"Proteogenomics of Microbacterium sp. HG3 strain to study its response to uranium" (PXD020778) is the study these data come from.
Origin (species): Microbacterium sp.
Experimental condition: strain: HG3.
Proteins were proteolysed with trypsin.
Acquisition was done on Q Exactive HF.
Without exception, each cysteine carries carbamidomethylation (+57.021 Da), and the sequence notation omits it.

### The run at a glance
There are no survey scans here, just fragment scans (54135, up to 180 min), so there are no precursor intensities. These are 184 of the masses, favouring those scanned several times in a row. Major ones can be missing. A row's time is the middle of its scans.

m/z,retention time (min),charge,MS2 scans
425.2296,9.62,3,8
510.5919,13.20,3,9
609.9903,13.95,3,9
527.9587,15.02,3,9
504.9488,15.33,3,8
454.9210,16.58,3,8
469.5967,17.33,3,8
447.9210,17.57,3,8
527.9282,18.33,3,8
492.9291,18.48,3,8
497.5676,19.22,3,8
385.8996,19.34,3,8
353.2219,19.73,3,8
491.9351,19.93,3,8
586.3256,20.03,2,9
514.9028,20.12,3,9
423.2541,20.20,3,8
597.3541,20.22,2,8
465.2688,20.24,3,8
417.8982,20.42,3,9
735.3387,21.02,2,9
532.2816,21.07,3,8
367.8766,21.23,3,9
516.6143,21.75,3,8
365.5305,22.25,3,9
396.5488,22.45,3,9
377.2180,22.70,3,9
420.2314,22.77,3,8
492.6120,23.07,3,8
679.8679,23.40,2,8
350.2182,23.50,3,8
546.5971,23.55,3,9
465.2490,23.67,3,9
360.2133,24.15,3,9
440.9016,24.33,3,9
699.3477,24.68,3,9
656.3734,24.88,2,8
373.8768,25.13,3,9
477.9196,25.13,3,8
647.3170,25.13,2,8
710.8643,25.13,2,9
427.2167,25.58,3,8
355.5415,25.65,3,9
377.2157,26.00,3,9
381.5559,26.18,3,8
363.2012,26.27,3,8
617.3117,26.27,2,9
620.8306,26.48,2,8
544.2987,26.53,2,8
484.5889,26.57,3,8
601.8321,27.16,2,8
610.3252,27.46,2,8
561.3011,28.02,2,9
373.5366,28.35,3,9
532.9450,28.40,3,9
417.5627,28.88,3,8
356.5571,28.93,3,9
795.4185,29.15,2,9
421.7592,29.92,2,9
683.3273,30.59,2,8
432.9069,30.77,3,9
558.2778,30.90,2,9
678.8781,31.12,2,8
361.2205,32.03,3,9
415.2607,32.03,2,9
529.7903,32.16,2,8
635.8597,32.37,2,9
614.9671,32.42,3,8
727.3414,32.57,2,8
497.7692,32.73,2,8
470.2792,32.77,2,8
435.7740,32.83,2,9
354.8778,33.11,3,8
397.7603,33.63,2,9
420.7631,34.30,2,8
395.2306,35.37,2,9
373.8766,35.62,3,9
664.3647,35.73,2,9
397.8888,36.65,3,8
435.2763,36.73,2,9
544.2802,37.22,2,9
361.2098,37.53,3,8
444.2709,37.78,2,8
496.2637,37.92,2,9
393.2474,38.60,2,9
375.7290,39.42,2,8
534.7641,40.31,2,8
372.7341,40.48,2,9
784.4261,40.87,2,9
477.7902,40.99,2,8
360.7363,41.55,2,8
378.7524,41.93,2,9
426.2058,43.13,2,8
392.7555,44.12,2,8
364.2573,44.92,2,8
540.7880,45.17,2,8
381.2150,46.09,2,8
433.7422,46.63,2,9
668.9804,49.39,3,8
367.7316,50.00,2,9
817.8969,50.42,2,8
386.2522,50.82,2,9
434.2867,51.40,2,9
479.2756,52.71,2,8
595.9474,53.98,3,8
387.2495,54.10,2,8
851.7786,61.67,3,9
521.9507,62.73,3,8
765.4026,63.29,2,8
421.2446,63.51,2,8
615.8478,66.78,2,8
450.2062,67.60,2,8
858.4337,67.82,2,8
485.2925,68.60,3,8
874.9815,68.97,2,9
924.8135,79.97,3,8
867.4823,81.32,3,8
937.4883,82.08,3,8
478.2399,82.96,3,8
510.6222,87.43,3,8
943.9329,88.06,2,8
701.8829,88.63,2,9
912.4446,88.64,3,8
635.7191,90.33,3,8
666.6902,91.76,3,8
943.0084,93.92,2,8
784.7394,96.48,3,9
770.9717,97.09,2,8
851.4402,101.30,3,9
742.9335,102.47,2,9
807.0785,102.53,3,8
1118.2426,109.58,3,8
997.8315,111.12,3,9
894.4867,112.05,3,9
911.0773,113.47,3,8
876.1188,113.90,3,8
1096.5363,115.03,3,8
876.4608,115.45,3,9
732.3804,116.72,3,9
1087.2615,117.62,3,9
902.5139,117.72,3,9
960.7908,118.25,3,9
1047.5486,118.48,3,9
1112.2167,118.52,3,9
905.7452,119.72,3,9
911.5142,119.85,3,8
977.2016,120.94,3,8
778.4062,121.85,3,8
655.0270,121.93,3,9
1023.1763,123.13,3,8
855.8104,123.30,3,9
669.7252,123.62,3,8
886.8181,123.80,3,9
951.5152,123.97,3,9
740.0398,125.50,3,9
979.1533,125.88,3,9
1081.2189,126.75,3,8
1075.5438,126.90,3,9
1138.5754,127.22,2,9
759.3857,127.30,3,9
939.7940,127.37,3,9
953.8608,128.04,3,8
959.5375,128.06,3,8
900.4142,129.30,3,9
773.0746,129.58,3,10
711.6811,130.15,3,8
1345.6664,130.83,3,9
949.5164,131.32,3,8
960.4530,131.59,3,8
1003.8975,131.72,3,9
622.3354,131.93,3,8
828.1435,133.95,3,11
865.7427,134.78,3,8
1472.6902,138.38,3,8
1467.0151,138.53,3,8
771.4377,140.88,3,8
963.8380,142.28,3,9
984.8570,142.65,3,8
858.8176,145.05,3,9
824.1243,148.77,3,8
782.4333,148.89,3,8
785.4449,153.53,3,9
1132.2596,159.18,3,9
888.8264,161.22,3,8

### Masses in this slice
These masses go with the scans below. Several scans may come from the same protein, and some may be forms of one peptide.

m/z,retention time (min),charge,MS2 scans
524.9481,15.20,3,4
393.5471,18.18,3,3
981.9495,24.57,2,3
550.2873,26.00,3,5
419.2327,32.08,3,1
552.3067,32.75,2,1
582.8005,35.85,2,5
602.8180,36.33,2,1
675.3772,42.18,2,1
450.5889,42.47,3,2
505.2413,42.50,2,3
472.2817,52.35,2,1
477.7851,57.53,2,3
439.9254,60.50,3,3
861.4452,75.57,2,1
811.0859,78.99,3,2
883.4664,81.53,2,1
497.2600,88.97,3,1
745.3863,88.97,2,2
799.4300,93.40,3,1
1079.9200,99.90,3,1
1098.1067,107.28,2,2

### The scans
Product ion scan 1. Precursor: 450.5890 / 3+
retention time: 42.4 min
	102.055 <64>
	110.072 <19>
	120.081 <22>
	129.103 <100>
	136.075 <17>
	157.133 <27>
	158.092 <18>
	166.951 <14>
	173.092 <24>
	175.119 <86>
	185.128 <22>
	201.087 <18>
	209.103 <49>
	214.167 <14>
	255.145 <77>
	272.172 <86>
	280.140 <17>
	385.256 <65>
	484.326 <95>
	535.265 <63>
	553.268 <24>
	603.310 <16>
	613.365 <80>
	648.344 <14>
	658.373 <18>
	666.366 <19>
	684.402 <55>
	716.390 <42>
Match: AHATATLAEVLPR, probability 99%
Annotation:
ion	m/z
imm(E)	102.055
imm(H)	110.072
internal LA-CO	157.133
y(1)-NH3+	158.092
internal AT	173.092
y(1)+	175.119
internal LA	185.128
internal AE	201.087
b(2)+	209.103
y(2)-NH3+	255.145
y(2)+	272.172
b(3)+	280.140
y(3)+	385.256
y(4)+	484.326
b(6)-H2O+	535.265
b(6)+	553.268
y(5)+	613.365
b(7)-H2O+	648.344
y(6)+	684.402

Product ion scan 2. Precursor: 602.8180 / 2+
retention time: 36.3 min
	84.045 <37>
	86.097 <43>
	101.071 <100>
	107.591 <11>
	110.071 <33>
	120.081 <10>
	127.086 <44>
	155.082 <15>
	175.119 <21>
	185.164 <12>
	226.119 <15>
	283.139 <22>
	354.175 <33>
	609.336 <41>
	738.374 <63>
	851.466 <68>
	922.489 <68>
Match: GPQAIEAVTYR, probability 99%
From: Thiamine pyrophosphate-dependent dehydrogenase E1 component subunit alpha (NMQ05_17420, A0ACD4B616, Microbacterium maritypicum)
Annotation:
ion	m/z
imm(E-H2O)	84.045
imm(L/I)	86.097
imm(Q)	101.071
a(2)+	127.086
b(2)+	155.082
y(1)+	175.119
internal PQ	226.119
b(3)+	283.139
b(4)+	354.175
y(5)+	609.336
y(6)+	738.374
y(7)+	851.466
y(8)+	922.489

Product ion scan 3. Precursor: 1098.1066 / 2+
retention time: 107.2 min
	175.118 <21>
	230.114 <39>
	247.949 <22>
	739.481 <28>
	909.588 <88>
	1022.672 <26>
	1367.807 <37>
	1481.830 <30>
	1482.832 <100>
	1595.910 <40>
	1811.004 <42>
Match: QTGVSQLDTNEIGLAILGPLR, probability 90%
From: Transcriptional regulator NrdR (nrdR, A0ACD4BAF9, Microbacterium maritypicum)
Annotation:
ion	m/z
y(1)+	175.118
b(2)+	230.114
y(7)+	739.481
y(9)+	909.588
y(10)+	1022.672
y(14)+	1481.830

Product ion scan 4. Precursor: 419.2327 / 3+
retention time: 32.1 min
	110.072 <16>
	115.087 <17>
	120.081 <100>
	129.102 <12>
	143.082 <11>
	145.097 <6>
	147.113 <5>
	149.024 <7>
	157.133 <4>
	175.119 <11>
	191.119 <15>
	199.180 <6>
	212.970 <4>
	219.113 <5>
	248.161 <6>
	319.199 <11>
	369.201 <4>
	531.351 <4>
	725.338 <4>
Match: GHGGMTALIVATK, probability 90%
Annotation:
ion	m/z
imm(H)	110.072
y(1)-H2O+	129.102
y(1)+	147.113
y(2)+	248.161
y(3)+	319.199
y(5)+	531.351
b(8)+	725.338

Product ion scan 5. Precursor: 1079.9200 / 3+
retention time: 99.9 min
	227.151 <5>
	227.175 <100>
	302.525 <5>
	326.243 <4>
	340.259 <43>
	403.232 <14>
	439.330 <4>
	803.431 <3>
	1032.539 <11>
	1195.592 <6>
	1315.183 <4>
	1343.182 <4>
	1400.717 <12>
Match: ILLVNGPNLNLLGTREPEVYGTATLADVER, probability 45% / ILLVNGPNLNLLGSREPEIYGTATLADVER, probability 45%
From: Type II 3-dehydroquinate dehydratase (aroQ, A0ACD4BAY3, Microbacterium maritypicum), if the peptide is right
Annotation for the first candidate:
ion	m/z
b(2)+	227.175
internal LLV	326.243
b(3)+	340.259
y(3)+	403.232
b(4)+	439.330
y(7)+	803.431
y(10)+	1032.539
y(11)+	1195.592
y(25)++	1343.182

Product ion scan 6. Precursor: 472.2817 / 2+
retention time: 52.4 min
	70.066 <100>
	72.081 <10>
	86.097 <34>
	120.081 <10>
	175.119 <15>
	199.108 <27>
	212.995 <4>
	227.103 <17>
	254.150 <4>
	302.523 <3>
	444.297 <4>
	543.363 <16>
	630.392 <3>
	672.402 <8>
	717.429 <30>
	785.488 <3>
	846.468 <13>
Match: ASLEVVLGR, probability 99%
Annotation:
ion	m/z
imm(V)	72.081
imm(L/I)	86.097
y(1)+	175.119
b(3)-H2O+	254.150
y(4)+	444.297
y(5)+	543.363
y(6)+	672.402
y(7)+	785.488

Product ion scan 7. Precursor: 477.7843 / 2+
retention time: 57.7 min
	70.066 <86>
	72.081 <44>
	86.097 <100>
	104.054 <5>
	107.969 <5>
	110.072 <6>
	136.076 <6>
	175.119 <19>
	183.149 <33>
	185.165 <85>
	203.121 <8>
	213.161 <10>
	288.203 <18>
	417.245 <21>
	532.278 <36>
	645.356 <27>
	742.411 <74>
Match: VIPLDELR, probability 99%
Annotation:
ion	m/z
imm(P)	70.066
imm(V)	72.081
imm(L/I)	86.097
y(1)+	175.119
a(2)+	185.165
b(2)+	213.161
y(2)+	288.203
y(3)+	417.245
y(4)+	532.278
y(5)+	645.356
y(6)+	742.411

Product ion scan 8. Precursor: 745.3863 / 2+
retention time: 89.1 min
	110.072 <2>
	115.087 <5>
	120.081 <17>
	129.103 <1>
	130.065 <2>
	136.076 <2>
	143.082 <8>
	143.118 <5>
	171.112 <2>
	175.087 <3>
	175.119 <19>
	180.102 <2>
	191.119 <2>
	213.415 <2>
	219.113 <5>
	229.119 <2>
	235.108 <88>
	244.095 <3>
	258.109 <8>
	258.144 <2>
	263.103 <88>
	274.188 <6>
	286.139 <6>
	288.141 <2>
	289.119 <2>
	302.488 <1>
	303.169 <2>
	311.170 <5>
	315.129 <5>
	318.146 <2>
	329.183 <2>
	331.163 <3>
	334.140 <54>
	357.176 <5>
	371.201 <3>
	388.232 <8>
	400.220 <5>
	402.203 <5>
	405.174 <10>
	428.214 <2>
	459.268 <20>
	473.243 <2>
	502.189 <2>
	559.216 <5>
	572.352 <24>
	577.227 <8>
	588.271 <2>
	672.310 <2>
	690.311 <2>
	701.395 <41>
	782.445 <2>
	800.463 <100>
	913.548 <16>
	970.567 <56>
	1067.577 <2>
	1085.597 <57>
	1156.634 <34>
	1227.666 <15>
Match: DFAADGIVEIANVR, probability 99%
Annotation:
ion	m/z
internal AA-CO	115.087
imm(F)	120.081
internal AA	143.082
internal GI-CO	143.118
internal GI	171.112
y(1)+	175.119
internal FA-CO	191.119
internal FA	219.113
internal VE	229.119
a(2)+	235.108
internal ADG	244.095
internal AAD	258.109
b(2)+	263.103
y(2)+	274.188
internal DGI	286.139
internal AADG	315.129
b(3)+	334.140
internal ADGI	357.176
y(3)-NH3+	371.201
y(3)+	388.232
b(4)+	405.174
internal EIAN	428.214
y(4)+	459.268
b(5)-H2O+	502.189
b(6)-H2O+	559.216
y(5)+	572.352
b(6)+	577.227
b(7)+	690.311
y(6)+	701.395
y(7)-H2O+	782.445
y(7)+	800.463
y(8)+	913.548
y(9)+	970.567
y(10)-H2O+	1067.577
y(10)+	1085.597
y(11)+	1156.634
y(12)+	1227.666

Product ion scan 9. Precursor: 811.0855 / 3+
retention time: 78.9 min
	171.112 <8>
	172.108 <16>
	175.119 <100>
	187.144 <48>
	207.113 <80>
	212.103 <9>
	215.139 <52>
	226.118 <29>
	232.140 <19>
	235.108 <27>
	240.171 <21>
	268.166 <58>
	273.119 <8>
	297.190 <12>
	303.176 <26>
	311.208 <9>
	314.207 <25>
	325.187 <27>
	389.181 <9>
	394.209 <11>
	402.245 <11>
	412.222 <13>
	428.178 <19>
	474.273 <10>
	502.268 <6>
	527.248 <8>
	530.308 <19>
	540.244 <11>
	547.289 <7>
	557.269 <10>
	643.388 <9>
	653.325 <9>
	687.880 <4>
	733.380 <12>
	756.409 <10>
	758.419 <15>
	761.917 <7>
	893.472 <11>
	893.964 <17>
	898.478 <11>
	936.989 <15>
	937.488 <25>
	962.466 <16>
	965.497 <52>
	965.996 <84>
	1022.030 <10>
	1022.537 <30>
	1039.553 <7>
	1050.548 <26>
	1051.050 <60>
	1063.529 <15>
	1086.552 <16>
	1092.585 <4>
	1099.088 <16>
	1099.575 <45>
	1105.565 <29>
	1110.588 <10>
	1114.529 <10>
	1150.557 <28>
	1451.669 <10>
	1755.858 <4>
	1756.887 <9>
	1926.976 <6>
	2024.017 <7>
Match: YAPGLGSYTFLRPQQVISYDR, probability 99%
From: Histidinol dehydrogenase (hisD, A0AAD3X611, Microbacterium maritypicum)
Annotation:
ion	m/z
y(1)+	175.119
a(2)+	207.113
internal APG	226.118
b(2)+	235.108
internal PGL	268.166
y(2)-NH3+	273.119
internal PGLG	325.187
b(4)+	389.181
internal PGLGS	412.222
a(5)+	474.273
b(5)+	502.268
y(4)+	540.244
y(5)+	653.325
y(11)++	687.880
y(14)++	893.472
y(15)++	936.989
y(15)++ 13C	937.488
y(16)++	965.497
y(16)++ 13C	965.996
y(17)++	1022.030
y(18)++	1050.548
y(18)++ 13C	1051.050
y(19)++	1099.088
y(9)+	1105.565

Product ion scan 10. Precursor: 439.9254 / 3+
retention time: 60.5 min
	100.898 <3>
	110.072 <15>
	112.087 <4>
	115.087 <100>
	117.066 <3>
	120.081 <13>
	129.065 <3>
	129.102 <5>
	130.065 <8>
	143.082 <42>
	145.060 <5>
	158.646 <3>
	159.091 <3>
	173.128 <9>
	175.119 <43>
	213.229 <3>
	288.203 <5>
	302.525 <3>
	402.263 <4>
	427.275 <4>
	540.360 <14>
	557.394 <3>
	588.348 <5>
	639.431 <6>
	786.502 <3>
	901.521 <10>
Match: AAGSLDFVLIRR, probability 90%
From: Uncharacterized protein (MLI01_23430, A0A4Y4B6Q4, Microbacterium maritypicum)
Annotation:
ion	m/z
imm(R-NH3)	112.087
a(2)+	115.087
internal GS-CO	117.066
imm(F)	120.081
internal AG	129.065
b(2)+	143.082
internal GS	145.060
y(1)+	175.119
y(6)++	402.263
y(3)-NH3+	427.275
y(4)-NH3+	540.360
y(4)+	557.394
y(10)++	588.348
y(5)-NH3+	639.431
y(6)-NH3+	786.502
y(7)-NH3+	901.521

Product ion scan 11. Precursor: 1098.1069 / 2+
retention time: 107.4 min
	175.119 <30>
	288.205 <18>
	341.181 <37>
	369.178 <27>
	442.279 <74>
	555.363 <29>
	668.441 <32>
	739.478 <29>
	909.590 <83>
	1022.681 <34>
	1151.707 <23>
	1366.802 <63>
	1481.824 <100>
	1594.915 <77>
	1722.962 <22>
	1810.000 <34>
The same precursor as scan 3 and at about the same time. The peaks in common include that scan's y(1)+, y(7)+, y(9)+, y(10)+ and y(14)+.
Match: QTGVSQLDTNEIGLAILGPLR, probability 99%
From: Transcriptional regulator NrdR (nrdR, A0ACD4BAF9, Microbacterium maritypicum)
Annotation:
ion	m/z
y(1)+	175.119
y(2)+	288.205
b(4)-NH3+	369.178
y(4)+	442.279
y(5)+	555.363
y(6)+	668.441
y(7)+	739.478
y(9)+	909.590
y(10)+	1022.681
y(11)+	1151.707
y(13)+	1366.802
y(14)+	1481.824
y(15)+	1594.915
y(16)+	1722.962
y(17)+	1810.000

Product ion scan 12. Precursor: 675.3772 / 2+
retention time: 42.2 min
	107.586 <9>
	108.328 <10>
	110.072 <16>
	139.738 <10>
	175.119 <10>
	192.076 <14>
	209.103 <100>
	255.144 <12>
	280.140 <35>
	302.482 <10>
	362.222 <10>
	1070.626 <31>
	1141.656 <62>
Same neutral mass as scan 1, at another charge and at about the same time. Shared peaks include scan 1's b(2)+, b(3)+ and y(1)+.
Match: AHATATLAEVLPR, probability 90%
Annotation:
ion	m/z
imm(H)	110.072
y(1)+	175.119
b(2)+	209.103
y(2)-NH3+	255.144
b(3)+	280.140
y(10)+	1070.626
y(11)+	1141.656

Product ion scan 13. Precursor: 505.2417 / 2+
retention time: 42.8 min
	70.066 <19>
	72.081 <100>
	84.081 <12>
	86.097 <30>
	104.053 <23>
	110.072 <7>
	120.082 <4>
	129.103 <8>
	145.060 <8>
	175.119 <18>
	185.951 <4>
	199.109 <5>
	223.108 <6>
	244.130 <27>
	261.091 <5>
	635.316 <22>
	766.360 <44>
Match: SGVMEPFSR, probability 99%
From: Transcriptional regulator NrdR (nrdR, A0ACD4BAF9, Microbacterium maritypicum)
Annotation:
ion	m/z
imm(P)	70.066
imm(V)	72.081
imm(M)	104.053
imm(F)	120.082
b(2)+	145.060
y(1)+	175.119
b(3)+	244.130
internal ME	261.091
y(5)+	635.316
y(6)+	766.360

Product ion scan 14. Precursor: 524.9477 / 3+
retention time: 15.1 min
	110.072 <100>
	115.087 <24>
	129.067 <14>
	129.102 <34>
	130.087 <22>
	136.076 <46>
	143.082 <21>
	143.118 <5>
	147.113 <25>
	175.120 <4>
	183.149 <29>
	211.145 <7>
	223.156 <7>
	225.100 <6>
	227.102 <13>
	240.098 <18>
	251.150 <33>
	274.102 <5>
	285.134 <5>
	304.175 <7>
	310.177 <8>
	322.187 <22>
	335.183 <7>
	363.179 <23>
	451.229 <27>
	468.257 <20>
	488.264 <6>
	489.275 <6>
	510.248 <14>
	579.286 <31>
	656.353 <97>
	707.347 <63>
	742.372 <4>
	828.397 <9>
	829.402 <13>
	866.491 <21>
Match: HLAEQQPLPAGHFK, probability 99%
Annotation:
ion	m/z
imm(H)	110.072
internal AG	129.067
y(1)-H2O+	129.102
y(1)-NH3+	130.087
y(1)+	147.113
internal PL-CO	183.149
internal PL	211.145
a(2)+	223.156
b(2)+	251.150
internal HF	285.134
b(3)-H2O+	304.175
b(3)+	322.187
internal PAGH	363.179
b(4)+	451.229
y(4)+	488.264
internal PAGHF	510.248
b(5)+	579.286
y(6)+	656.353
b(6)+	707.347
y(8)+	866.491

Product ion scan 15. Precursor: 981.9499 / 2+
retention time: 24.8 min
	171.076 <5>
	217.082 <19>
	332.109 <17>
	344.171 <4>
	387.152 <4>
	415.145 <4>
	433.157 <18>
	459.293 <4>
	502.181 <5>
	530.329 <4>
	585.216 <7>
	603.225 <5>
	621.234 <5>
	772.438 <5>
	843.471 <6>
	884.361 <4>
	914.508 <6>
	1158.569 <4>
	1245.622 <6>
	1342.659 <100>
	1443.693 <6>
Match: TDDTSTPSDEAAQNAALQK, probability 99%
Annotation:
ion	m/z
b(2)+	217.082
b(3)+	332.109
internal DEAA	387.152
b(4)-H2O+	415.145
b(4)+	433.157
y(4)+	459.293
b(5)-H2O+	502.181
y(5)+	530.329
b(6)-H2O+	603.225
b(6)+	621.234
y(7)+	772.438
y(8)+	843.471
y(9)+	914.508
y(11)+	1158.569
y(12)+	1245.622
y(13)+	1342.659
y(14)+	1443.693

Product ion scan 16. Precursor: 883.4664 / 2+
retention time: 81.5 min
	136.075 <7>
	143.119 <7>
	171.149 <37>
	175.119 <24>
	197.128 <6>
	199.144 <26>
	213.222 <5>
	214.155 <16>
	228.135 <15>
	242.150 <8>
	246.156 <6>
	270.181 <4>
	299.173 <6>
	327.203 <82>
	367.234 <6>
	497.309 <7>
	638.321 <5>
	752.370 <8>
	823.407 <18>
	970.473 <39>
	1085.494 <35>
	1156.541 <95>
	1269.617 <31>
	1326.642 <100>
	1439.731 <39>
Match: VVQIGIADFANSAAYAR, probability 99%
Annotation:
ion	m/z
imm(Y)	136.075
a(2)+	171.149
y(1)+	175.119
b(2)+	199.144
internal QI-CO	214.155
internal VQ	228.135
internal QI	242.150
y(2)+	246.156
internal QIG	299.173
b(3)+	327.203
b(5)+	497.309
y(6)+	638.321
y(7)+	752.370
y(8)+	823.407
y(9)+	970.473
y(10)+	1085.494
y(11)+	1156.541
y(12)+	1269.617
y(13)+	1326.642
y(14)+	1439.731

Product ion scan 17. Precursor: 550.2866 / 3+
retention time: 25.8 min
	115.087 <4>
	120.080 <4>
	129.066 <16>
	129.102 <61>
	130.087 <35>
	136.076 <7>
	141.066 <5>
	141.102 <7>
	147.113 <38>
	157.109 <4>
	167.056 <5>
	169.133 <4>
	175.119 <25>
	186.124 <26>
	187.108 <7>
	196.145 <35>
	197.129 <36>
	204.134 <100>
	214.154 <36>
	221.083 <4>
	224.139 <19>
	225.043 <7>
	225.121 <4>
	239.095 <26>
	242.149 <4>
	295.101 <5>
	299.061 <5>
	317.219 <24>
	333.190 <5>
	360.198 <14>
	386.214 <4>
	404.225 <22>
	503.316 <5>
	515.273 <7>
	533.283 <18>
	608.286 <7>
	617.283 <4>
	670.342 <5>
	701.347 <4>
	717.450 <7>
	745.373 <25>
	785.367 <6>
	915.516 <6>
Match: RAFGTHDM(+15.99)TLSVIGK, probability 99%
Annotation:
ion	m/z
imm(F)	120.080
y(1)-H2O+	129.102
y(1)-NH3+	130.087
y(1)+	147.113
y(2)-H2O+	186.124
y(2)-NH3+	187.108
y(2)+	204.134
y(3)+	317.219
y(5)+	503.316
b(5)-H2O+	515.273
b(5)+	533.283
b(11)-H2O++	608.286
b(11)++	617.283
b(6)+	670.342
y(7)+	717.450
b(7)+	785.367
y(9)-CH4SO+	915.516

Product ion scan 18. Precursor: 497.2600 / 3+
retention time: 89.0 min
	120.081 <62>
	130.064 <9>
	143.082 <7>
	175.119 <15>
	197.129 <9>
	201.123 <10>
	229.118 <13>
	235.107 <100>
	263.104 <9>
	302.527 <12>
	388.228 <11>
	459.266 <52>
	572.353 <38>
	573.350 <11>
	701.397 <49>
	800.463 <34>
The same neutral mass as scan 8, in a different charge state and at about the same time. Recurring here: that scan's b(2)+, y(1)+, y(3)+, y(4)+, y(5)+, y(6)+ and y(7)+.
Match: DFAADGIVEIANVR, probability 99%
Annotation:
ion	m/z
imm(F)	120.081
internal AA	143.082
y(1)+	175.119
internal VE-CO	201.123
internal VE	229.118
a(2)+	235.107
b(2)+	263.104
y(3)+	388.228
y(4)+	459.266
y(5)+	572.353
y(6)+	701.397
y(7)+	800.463

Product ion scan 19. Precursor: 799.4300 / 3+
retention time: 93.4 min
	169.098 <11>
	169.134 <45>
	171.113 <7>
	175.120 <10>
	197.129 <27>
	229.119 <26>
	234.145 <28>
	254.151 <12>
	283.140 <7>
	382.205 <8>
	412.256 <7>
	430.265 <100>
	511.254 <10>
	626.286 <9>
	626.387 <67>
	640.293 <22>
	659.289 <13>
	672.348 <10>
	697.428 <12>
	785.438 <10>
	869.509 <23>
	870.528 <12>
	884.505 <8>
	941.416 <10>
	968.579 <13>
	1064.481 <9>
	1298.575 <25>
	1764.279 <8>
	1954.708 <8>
Match: LDVTDEPANVEEIVATAPVPVSK picked at isotope +3, probability 85%
From: Uncharacterized protein (MLI01_23430, A0A4Y4B6Q4, Microbacterium maritypicum)
Annotation:
ion	m/z
internal PA	169.098
internal PV-CO	169.134
internal VA	171.113
internal PV	197.129
b(2)+	229.119
y(2)+	234.145
internal PAN	283.140
y(4)-H2O+	412.256
y(4)+	430.265
internal PANVE	511.254
y(6)+	626.387
internal PANVEE	640.293
y(7)+	697.428
y(9)+	869.509
y(10)+	968.579

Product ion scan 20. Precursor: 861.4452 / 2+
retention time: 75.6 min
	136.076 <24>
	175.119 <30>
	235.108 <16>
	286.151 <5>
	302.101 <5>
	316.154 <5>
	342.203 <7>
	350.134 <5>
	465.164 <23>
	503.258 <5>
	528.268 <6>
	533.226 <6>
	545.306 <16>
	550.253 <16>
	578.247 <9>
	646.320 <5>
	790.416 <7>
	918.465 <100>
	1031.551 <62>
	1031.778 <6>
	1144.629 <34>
Match: YADDILIGASSIEQAR, probability 90%
Annotation:
ion	m/z
imm(Y)	136.076
y(1)+	175.119
b(2)+	235.108
internal ADD	302.101
internal DIL	342.203
b(3)+	350.134
b(4)+	465.164
y(4)+	503.258
a(5)+	550.253
b(5)+	578.247
y(7)+	790.416
y(9)+	918.465
y(10)+	1031.551
y(11)+	1144.629

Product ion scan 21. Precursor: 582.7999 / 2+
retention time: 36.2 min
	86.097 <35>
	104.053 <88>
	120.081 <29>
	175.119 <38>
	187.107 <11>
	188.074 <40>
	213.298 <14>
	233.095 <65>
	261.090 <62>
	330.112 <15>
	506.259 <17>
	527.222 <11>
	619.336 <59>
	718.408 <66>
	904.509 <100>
Match: MESVVLTTER, probability 99%
Annotation:
ion	m/z
imm(L/I)	86.097
imm(M)	104.053
y(1)+	175.119
internal SV	187.107
a(2)+	233.095
b(2)+	261.090
b(3)-H2O+	330.112
y(4)+	506.259
y(5)+	619.336
y(6)+	718.408
y(8)+	904.509

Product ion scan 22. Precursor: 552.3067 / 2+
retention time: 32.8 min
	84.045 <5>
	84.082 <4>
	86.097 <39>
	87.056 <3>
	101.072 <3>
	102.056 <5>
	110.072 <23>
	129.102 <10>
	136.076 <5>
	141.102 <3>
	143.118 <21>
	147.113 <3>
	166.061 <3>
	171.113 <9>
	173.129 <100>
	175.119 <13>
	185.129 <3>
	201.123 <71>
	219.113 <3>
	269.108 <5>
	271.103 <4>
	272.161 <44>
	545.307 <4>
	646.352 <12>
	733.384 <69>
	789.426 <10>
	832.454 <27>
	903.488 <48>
Match: SLAVSTEQLR, probability 99%
Annotation:
ion	m/z
imm(E-H2O)	84.045
imm(L/I)	86.097
imm(Q)	101.072
imm(E)	102.056
internal AV-CO	143.118
internal AV	171.113
a(2)+	173.129
y(1)+	175.119
internal LA	185.129
b(2)+	201.123
b(3)+	272.161
y(4)+	545.307
y(5)+	646.352
y(6)+	733.384
y(7)+	832.454
y(8)+	903.488

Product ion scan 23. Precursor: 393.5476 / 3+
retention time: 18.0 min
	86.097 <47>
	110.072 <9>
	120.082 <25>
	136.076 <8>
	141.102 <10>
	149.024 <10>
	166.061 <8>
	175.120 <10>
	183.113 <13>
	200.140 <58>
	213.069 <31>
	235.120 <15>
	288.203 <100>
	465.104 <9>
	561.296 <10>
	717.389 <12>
Match: NLPHGVASDIR, probability 80%
Annotation:
ion	m/z
imm(L/I)	86.097
imm(H)	110.072
y(1)+	175.120
a(2)+	200.140
internal PH	235.120
y(2)+	288.203
y(5)+	561.296
y(7)+	717.389

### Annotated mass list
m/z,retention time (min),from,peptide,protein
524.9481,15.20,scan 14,HLAEQQPLPAGHFK,-
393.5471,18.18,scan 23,NLPHGVASDIR (uncertain),-
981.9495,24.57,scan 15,TDDTSTPSDEAAQNAALQK,-
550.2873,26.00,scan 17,RAFGTHDM(+15.99)TLSVIGK,-
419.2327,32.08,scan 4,GHGGMTALIVATK,-
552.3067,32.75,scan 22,SLAVSTEQLR,-
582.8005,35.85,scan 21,MESVVLTTER,-
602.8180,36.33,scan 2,GPQAIEAVTYR,Thiamine pyrophosphate-dependent dehydrogenase E1 component subunit alpha (A0ACD4B616)
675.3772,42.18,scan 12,AHATATLAEVLPR,-
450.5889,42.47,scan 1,AHATATLAEVLPR,-
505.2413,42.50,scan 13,SGVMEPFSR,nrdR
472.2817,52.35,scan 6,ASLEVVLGR,-
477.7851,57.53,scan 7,VIPLDELR,-
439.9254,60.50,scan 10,AAGSLDFVLIRR,Uncharacterized protein (A0A4Y4B6Q4)
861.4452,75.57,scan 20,YADDILIGASSIEQAR,-
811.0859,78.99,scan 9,YAPGLGSYTFLRPQQVISYDR,hisD
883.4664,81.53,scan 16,VVQIGIADFANSAAYAR,-
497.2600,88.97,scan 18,DFAADGIVEIANVR,-
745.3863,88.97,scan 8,DFAADGIVEIANVR,-
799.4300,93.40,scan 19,LDVTDEPANVEEIVATAPVPVSK picked at isotope +3,Uncharacterized protein (A0A4Y4B6Q4)
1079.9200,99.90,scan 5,ILLVNGPNLNLLGTREPEVYGTATLADVER (only a guess),"aroQ, if the peptide is right"
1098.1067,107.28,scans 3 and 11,QTGVSQLDTNEIGLAILGPLR,nrdR

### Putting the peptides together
- Scans 3, 11 and 13: 2 peptides of Transcriptional regulator NrdR (nrdR, A0ACD4BAF9, Microbacterium maritypicum). These scans cover residues 52-60 and 94-114 of its 156 residues.
- Scans 10 and 19: 2 peptides of Uncharacterized protein (MLI01_23430, A0A4Y4B6Q4, Microbacterium maritypicum). These scans cover residues 97-108 and 142-164 of its 176 residues.